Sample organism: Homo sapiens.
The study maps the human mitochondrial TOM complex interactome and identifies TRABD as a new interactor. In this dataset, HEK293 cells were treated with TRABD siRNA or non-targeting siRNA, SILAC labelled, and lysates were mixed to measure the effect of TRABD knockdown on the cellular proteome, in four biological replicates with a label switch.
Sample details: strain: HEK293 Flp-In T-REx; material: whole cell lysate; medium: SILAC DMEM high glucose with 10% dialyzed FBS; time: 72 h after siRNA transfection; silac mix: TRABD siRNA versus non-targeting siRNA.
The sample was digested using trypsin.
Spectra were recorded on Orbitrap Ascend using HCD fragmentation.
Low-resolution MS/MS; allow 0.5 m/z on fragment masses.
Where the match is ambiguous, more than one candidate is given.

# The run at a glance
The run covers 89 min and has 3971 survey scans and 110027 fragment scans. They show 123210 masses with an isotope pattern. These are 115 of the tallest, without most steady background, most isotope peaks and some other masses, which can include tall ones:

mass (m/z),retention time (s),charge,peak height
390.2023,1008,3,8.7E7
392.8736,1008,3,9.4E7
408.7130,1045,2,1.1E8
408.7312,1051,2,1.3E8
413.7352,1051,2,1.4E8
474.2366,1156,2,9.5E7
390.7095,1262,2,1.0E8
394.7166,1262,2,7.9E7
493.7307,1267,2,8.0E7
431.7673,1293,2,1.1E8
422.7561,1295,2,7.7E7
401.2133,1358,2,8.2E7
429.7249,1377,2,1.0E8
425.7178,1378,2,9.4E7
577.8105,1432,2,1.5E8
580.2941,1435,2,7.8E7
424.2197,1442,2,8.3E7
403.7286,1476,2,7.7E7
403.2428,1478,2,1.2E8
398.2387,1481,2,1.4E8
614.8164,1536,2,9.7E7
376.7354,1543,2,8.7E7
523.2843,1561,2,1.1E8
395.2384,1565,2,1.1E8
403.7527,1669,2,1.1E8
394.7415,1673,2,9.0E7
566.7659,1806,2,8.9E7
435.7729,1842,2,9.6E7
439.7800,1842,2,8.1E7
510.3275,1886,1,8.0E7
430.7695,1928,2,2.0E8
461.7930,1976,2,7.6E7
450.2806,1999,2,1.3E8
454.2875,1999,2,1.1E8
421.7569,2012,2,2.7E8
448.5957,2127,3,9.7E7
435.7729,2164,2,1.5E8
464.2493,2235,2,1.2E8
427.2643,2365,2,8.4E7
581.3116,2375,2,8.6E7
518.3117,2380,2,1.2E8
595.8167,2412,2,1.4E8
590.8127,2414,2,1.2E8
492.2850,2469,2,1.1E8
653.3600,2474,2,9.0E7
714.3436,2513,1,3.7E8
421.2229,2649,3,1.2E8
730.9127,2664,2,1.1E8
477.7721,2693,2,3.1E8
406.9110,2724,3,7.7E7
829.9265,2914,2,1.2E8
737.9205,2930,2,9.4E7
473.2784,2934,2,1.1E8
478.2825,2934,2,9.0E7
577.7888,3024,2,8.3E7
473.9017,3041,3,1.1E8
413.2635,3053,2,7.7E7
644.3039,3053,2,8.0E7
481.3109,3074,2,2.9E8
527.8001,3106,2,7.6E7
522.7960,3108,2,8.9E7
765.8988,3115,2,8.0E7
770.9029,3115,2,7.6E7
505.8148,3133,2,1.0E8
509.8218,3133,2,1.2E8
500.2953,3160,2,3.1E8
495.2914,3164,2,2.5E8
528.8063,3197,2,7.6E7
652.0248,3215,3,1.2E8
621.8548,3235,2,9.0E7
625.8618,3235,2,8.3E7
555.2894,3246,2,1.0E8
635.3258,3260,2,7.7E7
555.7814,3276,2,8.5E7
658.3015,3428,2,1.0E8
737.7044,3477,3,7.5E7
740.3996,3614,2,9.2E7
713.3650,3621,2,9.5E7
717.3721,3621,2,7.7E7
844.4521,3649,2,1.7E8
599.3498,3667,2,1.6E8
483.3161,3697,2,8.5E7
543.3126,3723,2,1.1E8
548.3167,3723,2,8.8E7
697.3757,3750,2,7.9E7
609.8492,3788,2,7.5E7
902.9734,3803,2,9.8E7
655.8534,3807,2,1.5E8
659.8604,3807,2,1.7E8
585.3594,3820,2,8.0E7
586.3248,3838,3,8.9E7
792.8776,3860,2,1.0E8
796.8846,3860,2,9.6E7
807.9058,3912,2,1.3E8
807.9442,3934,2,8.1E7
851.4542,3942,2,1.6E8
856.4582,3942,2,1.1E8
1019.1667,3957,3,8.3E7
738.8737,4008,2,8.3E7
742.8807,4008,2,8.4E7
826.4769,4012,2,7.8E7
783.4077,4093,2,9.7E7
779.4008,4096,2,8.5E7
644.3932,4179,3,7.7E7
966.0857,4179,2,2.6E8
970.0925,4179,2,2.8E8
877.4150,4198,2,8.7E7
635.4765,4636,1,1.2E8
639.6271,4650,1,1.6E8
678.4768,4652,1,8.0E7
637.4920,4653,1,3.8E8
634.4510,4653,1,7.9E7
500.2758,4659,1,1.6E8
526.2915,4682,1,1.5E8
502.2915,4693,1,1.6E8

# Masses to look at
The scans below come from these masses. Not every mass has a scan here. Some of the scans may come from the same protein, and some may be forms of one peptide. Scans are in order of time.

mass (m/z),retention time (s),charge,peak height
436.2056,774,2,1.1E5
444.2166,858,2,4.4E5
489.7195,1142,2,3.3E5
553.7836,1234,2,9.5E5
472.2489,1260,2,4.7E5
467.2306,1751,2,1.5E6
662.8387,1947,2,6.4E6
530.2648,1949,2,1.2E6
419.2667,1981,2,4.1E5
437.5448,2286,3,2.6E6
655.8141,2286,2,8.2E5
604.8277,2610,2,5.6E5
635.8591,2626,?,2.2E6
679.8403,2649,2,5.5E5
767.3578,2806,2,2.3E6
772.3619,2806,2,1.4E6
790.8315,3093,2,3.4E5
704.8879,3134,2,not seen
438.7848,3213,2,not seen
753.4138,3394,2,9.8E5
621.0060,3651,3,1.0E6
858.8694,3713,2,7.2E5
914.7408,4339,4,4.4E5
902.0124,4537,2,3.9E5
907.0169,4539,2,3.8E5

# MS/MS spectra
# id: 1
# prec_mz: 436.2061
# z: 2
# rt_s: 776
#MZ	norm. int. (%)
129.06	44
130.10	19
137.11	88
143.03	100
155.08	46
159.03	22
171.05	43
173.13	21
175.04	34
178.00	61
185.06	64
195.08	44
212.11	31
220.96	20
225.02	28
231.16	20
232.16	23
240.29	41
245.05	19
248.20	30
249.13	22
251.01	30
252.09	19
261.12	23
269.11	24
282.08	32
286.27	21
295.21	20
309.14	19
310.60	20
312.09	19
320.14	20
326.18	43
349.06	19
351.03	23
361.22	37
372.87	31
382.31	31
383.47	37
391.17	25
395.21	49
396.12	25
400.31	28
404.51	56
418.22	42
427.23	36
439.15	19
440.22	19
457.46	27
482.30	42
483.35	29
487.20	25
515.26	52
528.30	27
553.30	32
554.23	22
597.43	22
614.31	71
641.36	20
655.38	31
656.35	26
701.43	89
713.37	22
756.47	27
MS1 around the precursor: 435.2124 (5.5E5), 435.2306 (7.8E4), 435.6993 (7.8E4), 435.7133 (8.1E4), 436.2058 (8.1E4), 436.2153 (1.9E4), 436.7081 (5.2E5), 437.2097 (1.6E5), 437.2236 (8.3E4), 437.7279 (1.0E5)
Ion assignments:
ion	m/z
y1 +K[Label:13C(6)15N(2)]	155.08
y2 +G	212.11
y3 +N	326.18
y6 +DEM	701.43
b2 +AV	171.05
y1-H2O	137.11
y3-NH3	309.14
y4-NH3	440.22
a2	143.03
precursor-H2O^2	427.23
Match: AVDEMNGK[Label:13C(6)15N(2)]
Probability: 99%

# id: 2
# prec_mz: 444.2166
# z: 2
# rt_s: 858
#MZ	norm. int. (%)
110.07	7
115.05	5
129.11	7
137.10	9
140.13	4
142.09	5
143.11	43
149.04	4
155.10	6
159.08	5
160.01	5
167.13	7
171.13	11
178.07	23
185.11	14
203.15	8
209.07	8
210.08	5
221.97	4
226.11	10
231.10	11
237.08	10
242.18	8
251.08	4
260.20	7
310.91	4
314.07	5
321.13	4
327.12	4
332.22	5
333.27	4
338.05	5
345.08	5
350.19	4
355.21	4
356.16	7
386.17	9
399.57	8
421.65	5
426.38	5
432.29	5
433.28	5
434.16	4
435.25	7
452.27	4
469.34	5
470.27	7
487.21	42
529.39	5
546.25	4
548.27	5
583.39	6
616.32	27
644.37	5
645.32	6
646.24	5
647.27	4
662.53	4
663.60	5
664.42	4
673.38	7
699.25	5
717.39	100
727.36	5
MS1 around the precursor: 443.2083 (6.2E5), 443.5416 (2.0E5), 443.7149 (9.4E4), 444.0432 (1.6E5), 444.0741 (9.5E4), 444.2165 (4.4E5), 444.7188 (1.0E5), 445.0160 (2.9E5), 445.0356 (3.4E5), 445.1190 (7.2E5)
Ion assignments:
ion	m/z
y1 +R[Label:13C(6)15N(4)]	185.11
y2 +G	242.18
y3 +N	356.16
y4 +M	487.21
y5 +E	616.32
y6 +T	717.39
b2 +AV	171.13
y1-H2O	167.13
y4-NH3	470.27
a2	143.11
Match: AVTEMNGR[Label:13C(6)15N(4)]
Probability: 99%

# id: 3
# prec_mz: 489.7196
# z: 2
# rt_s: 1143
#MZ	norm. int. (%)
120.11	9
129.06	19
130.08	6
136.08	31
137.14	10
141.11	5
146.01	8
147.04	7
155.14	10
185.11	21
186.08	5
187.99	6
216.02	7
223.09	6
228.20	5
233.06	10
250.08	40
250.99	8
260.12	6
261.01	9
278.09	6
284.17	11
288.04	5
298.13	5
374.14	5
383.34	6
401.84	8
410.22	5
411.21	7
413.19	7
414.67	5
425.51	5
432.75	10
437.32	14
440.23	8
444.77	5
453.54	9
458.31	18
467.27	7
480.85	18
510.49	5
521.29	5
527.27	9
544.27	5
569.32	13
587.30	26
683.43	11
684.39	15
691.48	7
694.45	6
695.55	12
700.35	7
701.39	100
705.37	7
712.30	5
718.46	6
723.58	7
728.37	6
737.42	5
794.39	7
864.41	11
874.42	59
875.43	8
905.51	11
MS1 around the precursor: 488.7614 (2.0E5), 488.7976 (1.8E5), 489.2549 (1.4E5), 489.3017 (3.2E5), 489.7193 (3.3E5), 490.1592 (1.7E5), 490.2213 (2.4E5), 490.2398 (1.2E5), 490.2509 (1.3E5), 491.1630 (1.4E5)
Ion assignments:
ion	m/z
y1 +R[Label:13C(6)15N(4)]	185.11
y2 +I	298.13
y3 +C[Carbamidomethyl]	458.31
y4 +E	587.30
y5 +N	701.39
y6 +Y	864.41
y6^2	432.75
b2 +NY	278.09
b4 +NE	521.29
b6 +C[Carbamidomethyl]I	794.39
y3-H2O	440.23
y4-H2O	569.32
y5-H2O	683.43
y5-NH3	684.39
b2-H2O	260.12
b2-NH3	261.01
b3-H2O	374.14
a2	250.08
precursor-H2O^2	480.85
imm Y	136.08
Match: NYNEC[Carbamidomethyl]IR[Label:13C(6)15N(4)]
Probability: 99%

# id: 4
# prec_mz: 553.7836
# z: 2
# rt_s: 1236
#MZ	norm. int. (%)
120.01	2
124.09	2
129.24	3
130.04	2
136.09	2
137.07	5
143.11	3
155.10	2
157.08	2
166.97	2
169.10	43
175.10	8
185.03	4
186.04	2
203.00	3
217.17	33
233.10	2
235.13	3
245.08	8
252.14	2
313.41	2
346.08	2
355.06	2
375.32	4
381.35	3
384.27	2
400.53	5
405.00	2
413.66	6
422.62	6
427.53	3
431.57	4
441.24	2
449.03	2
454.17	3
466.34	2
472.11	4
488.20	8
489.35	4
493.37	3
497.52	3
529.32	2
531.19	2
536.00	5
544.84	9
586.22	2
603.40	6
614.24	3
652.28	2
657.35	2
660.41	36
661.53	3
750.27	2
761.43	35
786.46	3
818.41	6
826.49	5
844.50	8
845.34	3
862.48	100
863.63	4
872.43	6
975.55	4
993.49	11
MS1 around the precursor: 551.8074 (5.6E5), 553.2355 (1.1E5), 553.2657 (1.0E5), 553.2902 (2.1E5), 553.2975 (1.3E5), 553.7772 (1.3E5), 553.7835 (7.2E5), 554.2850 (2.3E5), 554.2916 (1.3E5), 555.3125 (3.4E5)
Ion assignments:
ion	m/z
y1 +R	175.10
y3 +TV	375.32
y4 +N	489.35
y5 +N	603.40
y6 +G	660.41
y7 +T	761.43
y8 +T	862.48
y9 +M	993.49
b2 +LM	245.08
y8-H2O	844.50
y9-H2O	975.55
y9-H2O^2	488.20
a2	217.17
precursor-H2O^2	544.84
y6 isotope	661.53
y8-H2O isotope	845.34
y8 isotope	863.63
Match: LMTTGNNTVR
Probability: 99%

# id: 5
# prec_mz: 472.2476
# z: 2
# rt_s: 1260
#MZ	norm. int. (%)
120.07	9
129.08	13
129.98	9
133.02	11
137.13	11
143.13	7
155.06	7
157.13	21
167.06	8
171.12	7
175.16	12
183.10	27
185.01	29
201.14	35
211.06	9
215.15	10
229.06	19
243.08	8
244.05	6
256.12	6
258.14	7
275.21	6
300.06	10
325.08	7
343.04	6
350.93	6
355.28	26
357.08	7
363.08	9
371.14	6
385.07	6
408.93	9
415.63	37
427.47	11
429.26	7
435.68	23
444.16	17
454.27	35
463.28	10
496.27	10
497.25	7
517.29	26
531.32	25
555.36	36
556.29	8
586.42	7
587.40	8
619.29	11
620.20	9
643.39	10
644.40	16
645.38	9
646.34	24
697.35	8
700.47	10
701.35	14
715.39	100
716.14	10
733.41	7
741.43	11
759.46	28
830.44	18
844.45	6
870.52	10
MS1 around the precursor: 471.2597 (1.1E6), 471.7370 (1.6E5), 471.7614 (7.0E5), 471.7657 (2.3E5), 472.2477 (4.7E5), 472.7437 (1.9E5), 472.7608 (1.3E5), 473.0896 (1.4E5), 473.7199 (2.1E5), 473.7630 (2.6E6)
Ion assignments:
ion	m/z
y1 +R[Label:13C(6)15N(4)]	185.01
y2 +A	256.12
y3 +V	355.28
y4 +V	454.27
y5 +T	555.36
y6 +C[Carbamidomethyl]	715.39
b2 +EV	229.06
b7	759.46
y1-H2O	167.06
y6-H2O	697.35
b2-H2O	211.06
b3-H2O	371.14
b7-H2O	741.43
a2	201.14
precursor-H2O^2	463.28
y5 isotope	556.29
Match: EVC[Carbamidomethyl]TVVAR[Label:13C(6)15N(4)]
Probability: 99%

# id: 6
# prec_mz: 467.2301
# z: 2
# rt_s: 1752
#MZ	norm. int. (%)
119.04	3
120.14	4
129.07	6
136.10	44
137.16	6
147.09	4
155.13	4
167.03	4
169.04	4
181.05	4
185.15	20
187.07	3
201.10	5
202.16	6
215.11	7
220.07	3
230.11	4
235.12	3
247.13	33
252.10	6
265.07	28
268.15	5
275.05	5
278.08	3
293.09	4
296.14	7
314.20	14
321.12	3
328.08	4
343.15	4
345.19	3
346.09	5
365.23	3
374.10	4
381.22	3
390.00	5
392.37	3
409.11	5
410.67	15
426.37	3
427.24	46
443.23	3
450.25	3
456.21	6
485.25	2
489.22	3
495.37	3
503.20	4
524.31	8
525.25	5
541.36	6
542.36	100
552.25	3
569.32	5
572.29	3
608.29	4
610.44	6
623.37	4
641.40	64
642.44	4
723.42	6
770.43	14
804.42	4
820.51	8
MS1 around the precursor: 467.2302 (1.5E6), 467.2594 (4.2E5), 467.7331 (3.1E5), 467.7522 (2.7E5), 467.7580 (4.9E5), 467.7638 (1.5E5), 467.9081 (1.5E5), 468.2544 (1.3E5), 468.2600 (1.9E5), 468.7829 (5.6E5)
Ion assignments:
ion	m/z
y1 +R[Label:13C(6)15N(4)]	185.15
y2 +E	314.20
y3 +L	427.24
y4 +D	542.36
y5 +V	641.40
y6 +Y	804.42
b2 +EY	293.09
y2-H2O	296.14
y4-H2O	524.31
y5-H2O	623.37
b2-H2O	275.05
b3-H2O	374.10
b4-H2O	489.22
a2	265.07
imm Y	136.10
y5 isotope	642.44
Match: EYVDLER[Label:13C(6)15N(4)]
Probability: 99%

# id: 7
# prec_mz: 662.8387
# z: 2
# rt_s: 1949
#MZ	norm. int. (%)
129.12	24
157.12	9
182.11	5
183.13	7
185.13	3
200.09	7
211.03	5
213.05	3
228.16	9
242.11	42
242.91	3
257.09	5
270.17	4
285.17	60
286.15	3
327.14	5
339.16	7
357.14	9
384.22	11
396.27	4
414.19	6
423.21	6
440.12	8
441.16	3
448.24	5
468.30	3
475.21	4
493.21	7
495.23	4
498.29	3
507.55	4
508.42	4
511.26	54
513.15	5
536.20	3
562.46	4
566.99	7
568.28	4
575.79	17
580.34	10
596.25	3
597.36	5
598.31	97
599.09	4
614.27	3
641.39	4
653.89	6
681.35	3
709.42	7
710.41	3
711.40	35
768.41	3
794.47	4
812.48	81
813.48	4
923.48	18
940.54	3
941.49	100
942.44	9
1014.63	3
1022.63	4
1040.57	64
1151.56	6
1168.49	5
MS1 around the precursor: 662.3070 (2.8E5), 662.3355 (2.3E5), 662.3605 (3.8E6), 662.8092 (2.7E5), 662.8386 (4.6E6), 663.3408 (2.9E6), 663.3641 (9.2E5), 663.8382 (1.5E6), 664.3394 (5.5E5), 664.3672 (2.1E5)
Ion assignments:
ion	m/z
y1 +R[Label:13C(6)15N(4)]	185.13
y2 +G	242.11
y3 +D	357.14
y4 +G	414.19
y5 +P	511.26
y6 +S	598.31
y7 +I	711.40
y8 +T	812.48
y9 +E	941.49
y10 +V	1040.57
b2 +GV	157.12
b3 +Q	285.17
b4 +V	384.22
b5 +E	513.15
b6 +T	614.27
y3-H2O	339.16
y4-H2O	396.27
y5-H2O	493.21
y6-H2O	580.34
y8-H2O	794.47
y9-H2O	923.48
y10-H2O	1022.63
y11-NH3	1151.56
y11-H2O^2	575.79
b5-H2O	495.23
b6-H2O	596.25
b6-NH3	597.36
b7-H2O	709.42
a2	129.12
a3	257.09
a10	940.54
precursor-H2O^2	653.89
y8 isotope	813.48
y9 isotope	942.44
Match: GVQVETISPGDGR[Label:13C(6)15N(4)]
Probability: 99%

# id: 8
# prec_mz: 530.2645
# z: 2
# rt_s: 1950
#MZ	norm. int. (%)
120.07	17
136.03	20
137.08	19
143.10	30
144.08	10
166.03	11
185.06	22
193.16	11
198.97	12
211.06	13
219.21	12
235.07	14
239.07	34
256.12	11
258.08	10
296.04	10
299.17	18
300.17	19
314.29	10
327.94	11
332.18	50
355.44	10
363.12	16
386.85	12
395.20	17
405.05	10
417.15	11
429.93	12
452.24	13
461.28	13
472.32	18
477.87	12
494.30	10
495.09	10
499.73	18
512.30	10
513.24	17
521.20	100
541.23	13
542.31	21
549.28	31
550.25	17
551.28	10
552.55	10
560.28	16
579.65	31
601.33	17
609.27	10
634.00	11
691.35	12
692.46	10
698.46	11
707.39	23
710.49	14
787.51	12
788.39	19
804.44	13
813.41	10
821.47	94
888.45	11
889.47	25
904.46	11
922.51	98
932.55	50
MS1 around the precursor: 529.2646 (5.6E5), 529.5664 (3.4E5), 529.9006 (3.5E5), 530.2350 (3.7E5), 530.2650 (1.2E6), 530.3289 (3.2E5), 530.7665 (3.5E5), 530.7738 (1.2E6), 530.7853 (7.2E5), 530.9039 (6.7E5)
Ion assignments:
ion	m/z
y1 +R[Label:13C(6)15N(4)]	185.06
y2 +F	332.18
y3 +E	461.28
y4 +V	560.28
y5 +F	707.39
y6 +N	821.47
y7 +T	922.51
b2 +HT	239.07
y4-H2O	542.31
y7-H2O	904.46
a2	211.06
precursor-H2O^2	521.20
imm F	120.07
Match: HTNFVEFR[Label:13C(6)15N(4)]
Probability: 99%

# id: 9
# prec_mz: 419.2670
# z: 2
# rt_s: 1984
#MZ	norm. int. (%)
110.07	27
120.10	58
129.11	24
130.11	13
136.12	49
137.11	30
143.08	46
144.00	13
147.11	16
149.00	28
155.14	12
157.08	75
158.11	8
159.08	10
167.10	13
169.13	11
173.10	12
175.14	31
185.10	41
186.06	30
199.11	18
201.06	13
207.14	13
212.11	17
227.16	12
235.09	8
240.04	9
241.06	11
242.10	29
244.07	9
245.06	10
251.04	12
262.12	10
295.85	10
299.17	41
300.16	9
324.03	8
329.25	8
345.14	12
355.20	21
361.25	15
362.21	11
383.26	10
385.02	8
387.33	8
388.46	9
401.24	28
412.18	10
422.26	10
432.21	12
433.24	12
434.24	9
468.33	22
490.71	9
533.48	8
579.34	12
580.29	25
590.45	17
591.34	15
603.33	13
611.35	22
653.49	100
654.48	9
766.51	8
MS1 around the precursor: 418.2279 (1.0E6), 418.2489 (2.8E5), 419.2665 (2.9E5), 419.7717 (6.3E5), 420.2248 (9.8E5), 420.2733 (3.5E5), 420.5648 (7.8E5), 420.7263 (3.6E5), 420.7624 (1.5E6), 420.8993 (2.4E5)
Ion assignments:
ion	m/z
y1 +K[Label:13C(6)15N(2)]	155.14
y3 +IS	355.20
y4 +L	468.33
y5^2 +Q	299.17
y6 +G	653.49
y7 +L	766.51
b2 +AL	185.10
b2-H2O	167.10
a2	157.08
y2 or b3	242.10
b6-NH3 or y5-NH3	579.34
y6 isotope	654.48
Match: ALGQLISK[Label:13C(6)15N(2)]
Probability: 99%

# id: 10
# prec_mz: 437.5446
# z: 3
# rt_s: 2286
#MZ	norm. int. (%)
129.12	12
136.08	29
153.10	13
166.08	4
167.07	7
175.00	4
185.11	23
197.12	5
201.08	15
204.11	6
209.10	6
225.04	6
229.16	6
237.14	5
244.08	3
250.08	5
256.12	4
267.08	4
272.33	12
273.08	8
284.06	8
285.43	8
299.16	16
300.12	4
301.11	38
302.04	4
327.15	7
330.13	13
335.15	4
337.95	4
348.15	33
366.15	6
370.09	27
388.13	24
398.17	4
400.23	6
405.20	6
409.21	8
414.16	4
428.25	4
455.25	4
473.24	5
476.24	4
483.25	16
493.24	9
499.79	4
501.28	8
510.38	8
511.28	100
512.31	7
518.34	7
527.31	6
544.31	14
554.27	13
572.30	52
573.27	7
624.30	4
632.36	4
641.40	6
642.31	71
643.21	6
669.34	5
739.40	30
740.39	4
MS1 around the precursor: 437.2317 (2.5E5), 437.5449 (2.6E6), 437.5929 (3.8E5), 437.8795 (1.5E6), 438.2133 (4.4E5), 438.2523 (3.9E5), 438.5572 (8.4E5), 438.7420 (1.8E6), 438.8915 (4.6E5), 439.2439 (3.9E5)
Ion assignments:
ion	m/z
y1 +R[Label:13C(6)15N(4)]	185.11
y2 +Y	348.15
y3 +Y	511.28
y4 +M	642.31
y5 +P	739.40
b2 +YH	301.11
b3 +S	388.13
b4 +L	501.28
b5 +A	572.30
b6 +P	669.34
b6^2	335.15
y2-H2O	330.13
y3-H2O	493.24
y4-H2O	624.30
b4-H2O	483.25
b5-H2O	554.27
y5^2 or b3-H2O	370.09
imm Y	136.08
y3 isotope	512.31
b5 isotope	573.27
y4 isotope	643.21
y5 isotope	740.39
Match: YHSLAPMYYR[Label:13C(6)15N(4)]
Probability: 99%

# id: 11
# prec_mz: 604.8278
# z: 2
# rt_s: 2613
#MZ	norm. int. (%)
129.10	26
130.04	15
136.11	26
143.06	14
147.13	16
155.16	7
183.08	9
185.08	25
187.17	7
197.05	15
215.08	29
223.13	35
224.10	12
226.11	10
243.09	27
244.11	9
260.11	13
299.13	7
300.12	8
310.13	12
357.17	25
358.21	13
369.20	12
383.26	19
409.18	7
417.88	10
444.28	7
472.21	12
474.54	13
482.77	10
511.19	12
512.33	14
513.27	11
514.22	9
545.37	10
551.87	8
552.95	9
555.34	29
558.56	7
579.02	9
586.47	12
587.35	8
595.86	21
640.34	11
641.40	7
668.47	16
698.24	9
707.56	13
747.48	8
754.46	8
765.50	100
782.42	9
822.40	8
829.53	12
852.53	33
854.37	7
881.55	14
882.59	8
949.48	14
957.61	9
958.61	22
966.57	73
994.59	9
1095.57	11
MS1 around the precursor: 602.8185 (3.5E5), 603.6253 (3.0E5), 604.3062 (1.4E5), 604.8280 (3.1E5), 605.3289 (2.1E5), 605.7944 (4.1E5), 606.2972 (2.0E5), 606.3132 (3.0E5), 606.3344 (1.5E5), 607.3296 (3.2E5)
Ion assignments:
ion	m/z
y1 +R[Label:13C(6)15N(4)]	185.08
y3 +AL	369.20
y5 +GE	555.34
y6 +L	668.47
y7 +P	765.50
y7^2	383.26
y8 +S	852.53
y9 +N	966.57
y10 +E	1095.57
b2 +LE	243.09
b3 +N	357.17
b4 +S	444.28
y7-H2O	747.48
y9-NH3	949.48
b8-H2O	822.40
a2	215.08
precursor-H2O^2	595.86
Match: LENSPLGEALR[Label:13C(6)15N(4)]
Probability: 99%

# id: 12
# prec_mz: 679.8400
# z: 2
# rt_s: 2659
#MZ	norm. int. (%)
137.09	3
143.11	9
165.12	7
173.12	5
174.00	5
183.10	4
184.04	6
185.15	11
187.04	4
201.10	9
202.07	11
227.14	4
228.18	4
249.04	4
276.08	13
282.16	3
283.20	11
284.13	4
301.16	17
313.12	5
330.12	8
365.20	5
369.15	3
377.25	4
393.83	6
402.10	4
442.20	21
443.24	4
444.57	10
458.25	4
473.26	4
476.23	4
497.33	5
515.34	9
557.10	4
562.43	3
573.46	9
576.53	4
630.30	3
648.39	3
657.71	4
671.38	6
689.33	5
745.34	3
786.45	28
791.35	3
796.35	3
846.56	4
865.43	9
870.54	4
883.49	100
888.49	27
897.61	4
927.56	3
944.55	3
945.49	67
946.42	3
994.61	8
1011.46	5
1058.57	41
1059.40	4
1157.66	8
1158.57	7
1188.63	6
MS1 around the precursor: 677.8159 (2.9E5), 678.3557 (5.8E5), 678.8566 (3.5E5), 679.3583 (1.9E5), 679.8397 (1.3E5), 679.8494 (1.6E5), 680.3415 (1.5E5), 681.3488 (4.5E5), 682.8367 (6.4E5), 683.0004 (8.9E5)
Ion assignments:
ion	m/z
y1 +R[Label:13C(6)15N(4)]	185.15
y3 +GC[Carbamidomethyl]	402.10
y4 +I	515.34
y6 +SS	689.33
y7 +P	786.45
y7^2	393.83
y8 +P	883.49
y8^2	442.20
y9 +Q	1011.46
b2 +VT	201.10
b4 +FQ	476.23
b5 +P	573.46
y8-H2O	865.43
y9-NH3	994.61
b2-H2O	183.10
b4-H2O	458.25
b11-NH3	1157.66
a2	173.12
Match: VTFQPPSSIGC[Carbamidomethyl]R[Label:13C(6)15N(4)]
Probability: 99%

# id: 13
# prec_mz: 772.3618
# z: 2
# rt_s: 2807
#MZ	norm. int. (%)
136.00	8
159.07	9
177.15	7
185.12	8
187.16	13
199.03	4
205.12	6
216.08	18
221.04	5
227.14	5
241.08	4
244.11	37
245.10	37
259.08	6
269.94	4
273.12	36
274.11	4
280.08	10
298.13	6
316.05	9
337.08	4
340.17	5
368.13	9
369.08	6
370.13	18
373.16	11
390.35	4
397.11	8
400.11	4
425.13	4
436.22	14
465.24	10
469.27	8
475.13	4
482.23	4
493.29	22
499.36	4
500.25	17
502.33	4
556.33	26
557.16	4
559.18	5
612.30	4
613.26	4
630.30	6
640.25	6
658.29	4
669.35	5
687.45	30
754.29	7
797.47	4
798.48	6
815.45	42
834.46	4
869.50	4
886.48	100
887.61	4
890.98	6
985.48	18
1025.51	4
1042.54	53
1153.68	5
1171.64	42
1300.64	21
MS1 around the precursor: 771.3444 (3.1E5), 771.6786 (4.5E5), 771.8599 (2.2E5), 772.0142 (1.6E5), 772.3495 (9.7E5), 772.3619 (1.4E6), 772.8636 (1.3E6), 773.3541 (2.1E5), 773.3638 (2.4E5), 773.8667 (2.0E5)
Ion assignments:
ion	m/z
y1 +R[Label:13C(6)15N(4)]	185.12
y3 +GQ	370.13
y4 +V	469.27
y5 +S	556.33
y6 +M	687.45
y7 +Q	815.45
y8 +A	886.48
y9 +V	985.48
y9^2	493.29
y10 +G	1042.54
y11 +E	1171.64
y12 +E	1300.64
b2 +GW	244.11
b3 +E	373.16
b4 +E	502.33
b5 +G	559.18
b6 +V	658.29
y6-H2O	669.35
y7-H2O	797.47
y7-NH3	798.48
y8-NH3	869.50
y10-NH3	1025.51
y11-H2O	1153.68
b2-NH3	227.14
b6-H2O	640.25
a2	216.08
a6	630.30
imm W	159.07
y5 isotope	557.16
y8 isotope	887.61
Match: GWEEGVAQMSVGQR[Label:13C(6)15N(4)]
Probability: 99%

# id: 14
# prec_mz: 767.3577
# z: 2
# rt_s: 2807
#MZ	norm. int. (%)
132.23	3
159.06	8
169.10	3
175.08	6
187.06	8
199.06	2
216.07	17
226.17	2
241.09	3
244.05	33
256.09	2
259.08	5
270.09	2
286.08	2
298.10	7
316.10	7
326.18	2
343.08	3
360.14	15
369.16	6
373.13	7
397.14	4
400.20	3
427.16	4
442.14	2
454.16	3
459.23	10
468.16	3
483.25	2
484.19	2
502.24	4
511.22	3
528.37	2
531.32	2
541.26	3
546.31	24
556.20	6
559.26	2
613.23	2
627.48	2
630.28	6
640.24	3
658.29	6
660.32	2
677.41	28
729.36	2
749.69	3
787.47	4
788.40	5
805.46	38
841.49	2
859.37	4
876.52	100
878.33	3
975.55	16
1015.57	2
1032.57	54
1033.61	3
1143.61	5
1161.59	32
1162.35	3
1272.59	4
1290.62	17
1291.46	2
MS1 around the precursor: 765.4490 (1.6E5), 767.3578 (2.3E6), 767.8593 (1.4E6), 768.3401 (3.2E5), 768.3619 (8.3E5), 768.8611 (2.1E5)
Against scan 13, this peptide measures about 10.01 Da lighter. The peaks in common include scan 13's b2, b3, b4, b5 and b6. Shifted by that mass: scan 13's y1 to 175.08, y3 to 360.14, y4 to 459.23, y5 to 546.31, y6 to 677.41.
Ion assignments:
ion	m/z
y1 +R	175.08
y3 +GQ	360.14
y4 +V	459.23
y5 +S	546.31
y6 +M	677.41
y7 +Q	805.46
y8 +A	876.52
y9 +V	975.55
y10 +G	1032.57
y11 +E	1161.59
y12 +E	1290.62
b2 +GW	244.05
b3 +E	373.13
b4 +E	502.24
b5 +G	559.26
b6 +V	658.29
b7 +A	729.36
y2-NH3	286.08
y5-H2O	528.37
y6-NH3	660.32
y7-H2O	787.47
y7-NH3	788.40
y8-NH3	859.37
y10-NH3	1015.57
y11-H2O	1143.61
y12-H2O	1272.59
b2-H2O	226.17
b4-H2O	484.19
b5-H2O	541.26
b6-H2O	640.24
a2	216.07
a5	531.32
a6	630.28
imm W	159.06
y10 isotope	1033.61
y12 isotope	1291.46
Match: GWEEGVAQMSVGQR
Probability: 99%

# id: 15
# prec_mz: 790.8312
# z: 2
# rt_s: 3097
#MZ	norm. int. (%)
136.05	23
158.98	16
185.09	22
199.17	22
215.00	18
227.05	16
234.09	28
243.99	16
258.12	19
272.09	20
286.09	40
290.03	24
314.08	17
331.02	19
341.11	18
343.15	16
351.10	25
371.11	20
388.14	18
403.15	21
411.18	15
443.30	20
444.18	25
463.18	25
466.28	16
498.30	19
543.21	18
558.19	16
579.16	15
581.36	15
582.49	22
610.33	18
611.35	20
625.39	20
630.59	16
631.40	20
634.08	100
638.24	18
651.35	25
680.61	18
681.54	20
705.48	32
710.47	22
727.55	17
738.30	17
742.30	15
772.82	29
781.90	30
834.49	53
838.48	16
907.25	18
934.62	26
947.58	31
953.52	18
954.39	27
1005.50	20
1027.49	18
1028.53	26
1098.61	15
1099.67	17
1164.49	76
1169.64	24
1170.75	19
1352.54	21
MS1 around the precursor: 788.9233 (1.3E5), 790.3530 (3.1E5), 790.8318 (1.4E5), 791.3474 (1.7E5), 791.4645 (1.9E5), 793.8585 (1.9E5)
Ion assignments:
ion	m/z
y1 +R[Label:13C(6)15N(4)]	185.09
y2 +E	314.08
y3 +E	443.30
y4 +D	558.19
y5 +F	705.48
y6 +E	834.49
y7 +L	947.58
y9 +GC[Carbamidomethyl]	1164.49
y11 +GM	1352.54
b3 +LDG	286.09
b6 +MGC[Carbamidomethyl]	634.08
b9-H2O	1005.50
a3	258.12
precursor-H2O^2	781.90
Match: LDGMGC[Carbamidomethyl]LEFDEER[Label:13C(6)15N(4)]
Probability: 99%

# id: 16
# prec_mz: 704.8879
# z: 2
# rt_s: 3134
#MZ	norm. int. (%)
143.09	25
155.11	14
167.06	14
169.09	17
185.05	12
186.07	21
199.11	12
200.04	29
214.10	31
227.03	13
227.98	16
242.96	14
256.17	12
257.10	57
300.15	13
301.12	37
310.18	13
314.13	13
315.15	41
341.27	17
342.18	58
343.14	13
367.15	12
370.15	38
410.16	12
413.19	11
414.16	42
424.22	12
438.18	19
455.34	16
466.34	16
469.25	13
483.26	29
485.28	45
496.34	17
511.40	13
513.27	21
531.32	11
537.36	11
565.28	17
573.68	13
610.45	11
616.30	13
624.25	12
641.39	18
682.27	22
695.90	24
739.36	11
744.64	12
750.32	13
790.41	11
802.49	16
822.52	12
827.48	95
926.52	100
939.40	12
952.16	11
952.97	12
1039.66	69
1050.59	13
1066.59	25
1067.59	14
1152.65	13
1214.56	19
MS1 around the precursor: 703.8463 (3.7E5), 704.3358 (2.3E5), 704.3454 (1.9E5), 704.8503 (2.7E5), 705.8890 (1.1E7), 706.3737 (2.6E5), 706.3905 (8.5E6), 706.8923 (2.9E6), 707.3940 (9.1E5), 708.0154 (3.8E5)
Ion assignments:
ion	m/z
y1 +K[Label:13C(6)15N(2)]	155.11
y2 +C[Carbamidomethyl]	315.15
y3 +V	414.16
y5 +NL	641.39
y7 +GE	827.48
y8 +V	926.52
y9 +L	1039.66
y10 +I	1152.65
b2 +AA	143.09
b3 +N	257.10
b4 +I	370.15
b5 +L	483.26
b5-NH3	466.34
b6-NH3	565.28
b8-H2O	750.32
a4	342.18
a5	455.34
a11	1066.59
precursor-H2O^2	695.90
Match: AANILVGENLVC[Carbamidomethyl]K[Label:13C(6)15N(2)]
Probability: 99%

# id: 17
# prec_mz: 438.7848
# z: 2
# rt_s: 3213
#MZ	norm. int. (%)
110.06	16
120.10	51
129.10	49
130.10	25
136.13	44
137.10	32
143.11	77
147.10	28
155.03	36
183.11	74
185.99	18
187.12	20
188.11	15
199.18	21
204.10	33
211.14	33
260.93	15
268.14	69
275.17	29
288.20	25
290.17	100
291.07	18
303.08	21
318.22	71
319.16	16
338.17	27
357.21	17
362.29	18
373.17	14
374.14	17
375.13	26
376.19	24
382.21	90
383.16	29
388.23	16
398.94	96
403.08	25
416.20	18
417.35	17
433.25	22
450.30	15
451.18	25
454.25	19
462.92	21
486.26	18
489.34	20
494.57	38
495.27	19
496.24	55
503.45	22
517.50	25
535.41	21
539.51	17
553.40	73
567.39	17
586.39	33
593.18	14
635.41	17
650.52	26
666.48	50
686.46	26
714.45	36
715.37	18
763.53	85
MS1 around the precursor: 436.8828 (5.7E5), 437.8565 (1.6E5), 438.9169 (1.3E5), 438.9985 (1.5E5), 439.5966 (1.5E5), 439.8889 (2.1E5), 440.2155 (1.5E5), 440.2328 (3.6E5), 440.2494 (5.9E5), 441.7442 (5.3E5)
Ion assignments:
ion	m/z
y1 +K[Label:13C(6)15N(2)]	155.03
y2 +L	268.14
y4 +LD	496.24
y5 +G	553.40
y6 +L	666.48
y7 +P	763.53
y7^2	382.21
b2 +IP	211.14
a2	183.11
Match: IPLGLDLK[Label:13C(6)15N(2)]
Probability: 99%

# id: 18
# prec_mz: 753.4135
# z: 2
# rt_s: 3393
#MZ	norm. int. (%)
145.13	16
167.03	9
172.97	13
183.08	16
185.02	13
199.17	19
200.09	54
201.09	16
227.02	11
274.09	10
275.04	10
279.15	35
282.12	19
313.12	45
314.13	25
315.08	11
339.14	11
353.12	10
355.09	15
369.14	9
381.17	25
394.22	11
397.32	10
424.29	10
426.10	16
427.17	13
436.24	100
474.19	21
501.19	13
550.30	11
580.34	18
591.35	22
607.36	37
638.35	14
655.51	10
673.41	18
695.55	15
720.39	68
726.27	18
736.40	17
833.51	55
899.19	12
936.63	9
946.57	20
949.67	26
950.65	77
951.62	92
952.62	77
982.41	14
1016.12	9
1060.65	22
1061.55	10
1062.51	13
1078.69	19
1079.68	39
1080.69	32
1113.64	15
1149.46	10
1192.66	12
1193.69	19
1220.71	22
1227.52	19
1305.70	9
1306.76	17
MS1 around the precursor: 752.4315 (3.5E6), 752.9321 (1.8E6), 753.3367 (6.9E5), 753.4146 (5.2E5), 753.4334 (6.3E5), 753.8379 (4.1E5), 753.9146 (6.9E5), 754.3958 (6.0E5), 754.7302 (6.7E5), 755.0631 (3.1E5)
Ion assignments:
ion	m/z
y3 +PSK[Label:13C(6)15N(2)]	339.14
y4 +P	436.24
y5 +N	550.30
y6 +G	607.36
y7 +L	720.39
y8 +I	833.51
y9 +L	946.57
y10 +N	1060.65
y11 +C[Carbamidomethyl]	1220.71
b2 +TA	172.97
b6	673.41
a2	145.13
y10 isotope	1061.55
Match: TAIC[Carbamidomethyl]NLILGNPPSK[Label:13C(6)15N(2)]
Probability: 99%

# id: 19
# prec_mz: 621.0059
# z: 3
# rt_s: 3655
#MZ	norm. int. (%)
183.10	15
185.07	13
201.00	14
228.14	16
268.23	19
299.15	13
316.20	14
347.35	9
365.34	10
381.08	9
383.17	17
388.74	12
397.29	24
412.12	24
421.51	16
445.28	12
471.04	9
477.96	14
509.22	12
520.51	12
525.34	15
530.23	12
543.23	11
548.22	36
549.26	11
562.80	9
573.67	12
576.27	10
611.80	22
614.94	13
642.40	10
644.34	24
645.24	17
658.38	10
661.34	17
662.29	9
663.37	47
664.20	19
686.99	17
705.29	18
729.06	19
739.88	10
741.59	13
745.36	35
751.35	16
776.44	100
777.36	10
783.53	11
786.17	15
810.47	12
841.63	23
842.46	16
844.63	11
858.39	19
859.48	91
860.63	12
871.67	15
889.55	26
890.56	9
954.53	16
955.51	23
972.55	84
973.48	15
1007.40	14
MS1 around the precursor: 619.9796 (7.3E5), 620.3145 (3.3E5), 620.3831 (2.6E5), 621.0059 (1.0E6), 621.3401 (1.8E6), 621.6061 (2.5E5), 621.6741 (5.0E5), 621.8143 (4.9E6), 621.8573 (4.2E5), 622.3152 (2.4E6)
Ion assignments:
ion	m/z
y2 +LK[Label:13C(6)15N(2)]	268.23
y3 +D	383.17
y5 +TC[Carbamidomethyl]	644.34
y6 +T	745.36
y7 +N	859.48
y8 +L	972.55
b6	663.37
b7 +L	776.44
b7^2	388.74
b8 +L	889.55
b3 or y3-H2O	365.34
b8^2 or b4-NH3	445.28
y4 or y9^2	543.23
b13^2 or y13-H2O^2	739.88
b6 isotope	664.20
b7 isotope	777.36
y7 isotope	860.63
b8 isotope	890.56
y8 isotope	973.48
Match: DLK[Label:13C(6)15N(2)]PSNLLLNTTC[Carbamidomethyl]DLK[Label:13C(6)15N(2)]
Probability: 85%
Alternative assignments: DLK[Label:13C(6)15N(2)]PSNLLINTTC[Carbamidomethyl]DLK[Label:13C(6)15N(2)] - 15%
These differ only by I and L, which have the same mass.

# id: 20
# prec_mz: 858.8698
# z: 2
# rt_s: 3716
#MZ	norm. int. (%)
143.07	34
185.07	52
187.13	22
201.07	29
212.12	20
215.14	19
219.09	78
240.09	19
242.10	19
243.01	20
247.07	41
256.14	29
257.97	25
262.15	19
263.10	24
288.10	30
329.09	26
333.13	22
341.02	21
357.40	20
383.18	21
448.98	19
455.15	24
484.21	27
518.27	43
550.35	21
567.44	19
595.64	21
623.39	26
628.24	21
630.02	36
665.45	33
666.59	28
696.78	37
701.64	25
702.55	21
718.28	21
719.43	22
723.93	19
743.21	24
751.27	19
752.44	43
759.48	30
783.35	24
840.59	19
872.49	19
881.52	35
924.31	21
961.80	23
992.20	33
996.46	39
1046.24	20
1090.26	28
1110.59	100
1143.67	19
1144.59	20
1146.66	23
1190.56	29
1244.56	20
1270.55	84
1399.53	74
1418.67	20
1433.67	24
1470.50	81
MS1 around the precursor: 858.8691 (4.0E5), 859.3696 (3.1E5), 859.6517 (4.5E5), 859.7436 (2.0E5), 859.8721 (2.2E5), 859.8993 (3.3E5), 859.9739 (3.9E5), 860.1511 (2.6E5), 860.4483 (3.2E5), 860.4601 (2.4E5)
Ion assignments:
ion	m/z
y1 +R[Label:13C(6)15N(4)]	185.07
y3 +WF	518.27
y4 +F	665.45
y5 +S	752.44
y6 +E	881.52
y7 +D	996.46
y8 +N	1110.59
y9 +C[Carbamidomethyl]	1270.55
y10 +E	1399.53
y11 +A	1470.50
b2 +VF	247.07
a2	219.09
Match: VFAEC[Carbamidomethyl]NDESFWFR[Label:13C(6)15N(4)]
Probability: 99%

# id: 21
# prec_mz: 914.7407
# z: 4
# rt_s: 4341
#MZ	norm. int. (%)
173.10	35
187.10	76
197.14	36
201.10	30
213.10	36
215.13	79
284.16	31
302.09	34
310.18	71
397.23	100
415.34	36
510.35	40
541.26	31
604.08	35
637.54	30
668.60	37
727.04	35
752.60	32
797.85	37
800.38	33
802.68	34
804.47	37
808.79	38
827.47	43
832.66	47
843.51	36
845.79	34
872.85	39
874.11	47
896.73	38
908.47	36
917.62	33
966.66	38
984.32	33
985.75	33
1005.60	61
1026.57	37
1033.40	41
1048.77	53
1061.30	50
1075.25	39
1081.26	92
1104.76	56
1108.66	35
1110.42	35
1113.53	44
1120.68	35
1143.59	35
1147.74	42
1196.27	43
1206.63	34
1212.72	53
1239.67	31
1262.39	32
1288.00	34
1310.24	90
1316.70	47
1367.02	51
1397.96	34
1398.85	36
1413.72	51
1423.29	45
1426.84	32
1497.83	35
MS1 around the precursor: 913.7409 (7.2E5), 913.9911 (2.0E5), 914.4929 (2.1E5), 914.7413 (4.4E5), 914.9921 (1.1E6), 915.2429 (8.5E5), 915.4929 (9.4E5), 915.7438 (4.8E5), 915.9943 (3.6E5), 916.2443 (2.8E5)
Ion assignments:
ion	m/z
y3 +K[Label:13C(6)15N(2)]LE	397.23
y4 +L	510.35
y8	966.66
y9 +F	1113.53
y10 +V	1212.72
y12 +TL	1426.84
y13 +A	1497.83
y25^2	1316.70
b2 +LT	215.13
b2-H2O	197.14
b3-H2O	310.18
a2	187.10
Match: LTISPDYAYGATGHPGIIPPHATLVFDVELLK[Label:13C(6)15N(2)]LE
Probability: 99%

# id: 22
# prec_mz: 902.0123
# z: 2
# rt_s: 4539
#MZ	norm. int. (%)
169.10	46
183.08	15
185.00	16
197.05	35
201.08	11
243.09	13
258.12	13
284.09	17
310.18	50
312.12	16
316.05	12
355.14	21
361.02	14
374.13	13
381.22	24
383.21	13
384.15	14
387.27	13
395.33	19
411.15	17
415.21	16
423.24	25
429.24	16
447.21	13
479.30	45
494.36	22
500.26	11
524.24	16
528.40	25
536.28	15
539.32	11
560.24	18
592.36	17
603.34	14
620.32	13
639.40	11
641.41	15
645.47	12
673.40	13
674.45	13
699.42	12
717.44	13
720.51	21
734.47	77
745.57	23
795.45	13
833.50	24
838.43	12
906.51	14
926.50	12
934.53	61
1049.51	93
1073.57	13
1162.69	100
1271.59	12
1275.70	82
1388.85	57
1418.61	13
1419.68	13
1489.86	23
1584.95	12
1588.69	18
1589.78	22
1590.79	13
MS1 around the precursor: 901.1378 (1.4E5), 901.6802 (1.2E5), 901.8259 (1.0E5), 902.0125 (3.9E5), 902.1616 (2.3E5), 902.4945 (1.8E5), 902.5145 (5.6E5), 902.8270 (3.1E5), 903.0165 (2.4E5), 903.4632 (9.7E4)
Ion assignments:
ion	m/z
y5	734.47
y6 +V	833.50
y7 +T	934.53
y8 +D	1049.51
y9 +L	1162.69
y10 +L	1275.70
y11 +L	1388.85
y13 +PV	1584.95
b4	415.21
b5 +L	528.40
b6 +L	641.41
y4-NH3	620.32
y5-NH3	717.44
b2-H2O	201.08
a4	387.27
a5	500.26
Match: AFPVLLLDTVPWYLR
Probability: 99%

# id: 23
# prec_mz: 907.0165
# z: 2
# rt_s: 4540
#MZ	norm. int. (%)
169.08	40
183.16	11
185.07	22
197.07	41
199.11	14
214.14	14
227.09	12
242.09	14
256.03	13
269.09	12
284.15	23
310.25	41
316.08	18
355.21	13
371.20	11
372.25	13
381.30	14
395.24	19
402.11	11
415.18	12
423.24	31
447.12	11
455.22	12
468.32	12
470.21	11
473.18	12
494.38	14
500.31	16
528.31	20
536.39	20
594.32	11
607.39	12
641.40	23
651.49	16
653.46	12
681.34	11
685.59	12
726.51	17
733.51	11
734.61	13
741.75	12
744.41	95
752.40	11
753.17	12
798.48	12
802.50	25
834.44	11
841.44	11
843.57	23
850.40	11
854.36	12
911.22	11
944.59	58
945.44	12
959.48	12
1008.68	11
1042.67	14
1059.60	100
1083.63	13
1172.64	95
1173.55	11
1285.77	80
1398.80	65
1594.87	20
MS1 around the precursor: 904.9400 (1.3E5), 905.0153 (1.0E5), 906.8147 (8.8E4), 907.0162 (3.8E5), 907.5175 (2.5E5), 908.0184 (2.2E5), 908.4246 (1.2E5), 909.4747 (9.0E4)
Relative to scan 22, this peptide measures about 10.01 Da heavier. Shared peaks include scan 22's b4, b5 and b6. Moved by the same mass: scan 22's y5 to 744.41, y6 to 843.57, y7 to 944.59, y8 to 1059.60, y9 to 1172.64.
Ion assignments:
ion	m/z
y1 +R[Label:13C(6)15N(4)]	185.07
y5	744.41
y6 +V	843.57
y7 +T	944.59
y8 +D	1059.60
y9 +L	1172.64
y10 +L	1285.77
y11 +L	1398.80
y13 +PV	1594.87
b3 +AFP	316.08
b4 +V	415.18
b5 +L	528.31
b6 +L	641.40
a5	500.31
a7 or y5-H2O	726.51
y7 isotope	945.44
y9 isotope	1173.55
Match: AFPVLLLDTVPWYLR[Label:13C(6)15N(4)]
Probability: 99%

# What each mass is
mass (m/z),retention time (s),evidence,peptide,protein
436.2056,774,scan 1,AVDEMNGK[Label:13C(6)15N(2)],PABPC1 (or a close relative)
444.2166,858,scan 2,AVTEMNGR[Label:13C(6)15N(4)],PABPC1 (or a close relative)
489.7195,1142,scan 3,NYNEC[Carbamidomethyl]IR[Label:13C(6)15N(4)],UBE2Z
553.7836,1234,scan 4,LMTTGNNTVR,UBE2Z
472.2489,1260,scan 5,EVC[Carbamidomethyl]TVVAR[Label:13C(6)15N(4)],HK2
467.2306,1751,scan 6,EYVDLER[Label:13C(6)15N(4)],CBFB
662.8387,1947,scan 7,GVQVETISPGDGR[Label:13C(6)15N(4)],FKBP1A
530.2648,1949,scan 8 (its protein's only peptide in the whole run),HTNFVEFR[Label:13C(6)15N(4)],AP2S1 (rests on one peptide)
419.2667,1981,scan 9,ALGQLISK[Label:13C(6)15N(2)],PIGT
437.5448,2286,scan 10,YHSLAPMYYR[Label:13C(6)15N(4)],RAB5C (or a close relative)
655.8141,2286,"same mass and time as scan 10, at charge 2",YHSLAPMYYR[Label:13C(6)15N(4)],RAB5C (or a close relative)
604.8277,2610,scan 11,LENSPLGEALR[Label:13C(6)15N(4)],OCIAD1
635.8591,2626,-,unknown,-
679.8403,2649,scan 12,VTFQPPSSIGC[Carbamidomethyl]R[Label:13C(6)15N(4)],SHTN1
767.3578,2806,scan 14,GWEEGVAQMSVGQR,FKBP1A
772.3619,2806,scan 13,GWEEGVAQMSVGQR[Label:13C(6)15N(4)],FKBP1A
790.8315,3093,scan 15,LDGMGC[Carbamidomethyl]LEFDEER[Label:13C(6)15N(4)],CBFB
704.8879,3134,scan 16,AANILVGENLVC[Carbamidomethyl]K[Label:13C(6)15N(2)],YES1 (or a close relative)
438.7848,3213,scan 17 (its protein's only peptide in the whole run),IPLGLDLK[Label:13C(6)15N(2)],SUGP2 (rests on one peptide)
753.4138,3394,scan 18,TAIC[Carbamidomethyl]NLILGNPPSK[Label:13C(6)15N(2)],PNO1
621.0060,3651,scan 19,DLK[Label:13C(6)15N(2)]PSNLLLNTTC[Carbamidomethyl]DLK[Label:13C(6)15N(2)],MAPK1 (or a close relative)
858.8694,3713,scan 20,VFAEC[Carbamidomethyl]NDESFWFR[Label:13C(6)15N(4)],OCIAD1
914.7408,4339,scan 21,LTISPDYAYGATGHPGIIPPHATLVFDVELLK[Label:13C(6)15N(2)]LE,FKBP1A (or a close relative)
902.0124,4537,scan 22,AFPVLLLDTVPWYLR,PIGT
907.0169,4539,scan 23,AFPVLLLDTVPWYLR[Label:13C(6)15N(4)],PIGT

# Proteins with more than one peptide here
- Scans 1 and 2: 2 peptides of Polyadenylate-binding protein 1 (PABPC1, P11940). These scans cover residues 247-254 and 349-356 of its 636 residues. Each could also come from a close relative.
- Scans 3 and 4: 2 peptides of Ubiquitin-conjugating enzyme E2 Z (UBE2Z, Q9H832). These scans cover residues 167-176 and 239-245 of its 354 residues.
- Scans 6 and 15: 2 peptides of Core-binding factor subunit beta (CBFB, Q13951). These scans cover residues 84-90 and 119-131 of its 182 residues.
- Scans 7, 13, 14 and 21: 3 peptides of Peptidyl-prolyl cis-trans isomerase FKBP1A (FKBP1A, P62942). These scans cover residues 2-14, 59-72 and 75-108 of its 108 residues. 1 of the peptides could also come from a close relative.
- Scans 9, 22 and 23: 2 peptides of GPI-anchor transamidase component PIGT (PIGT, Q969N2). These scans cover residues 72-79 and 380-394 of its 578 residues.
- Scans 11 and 20: 2 peptides of OCIA domain-containing protein 1 (OCIAD1, Q9NX40). These scans cover residues 34-46 and 105-115 of its 245 residues.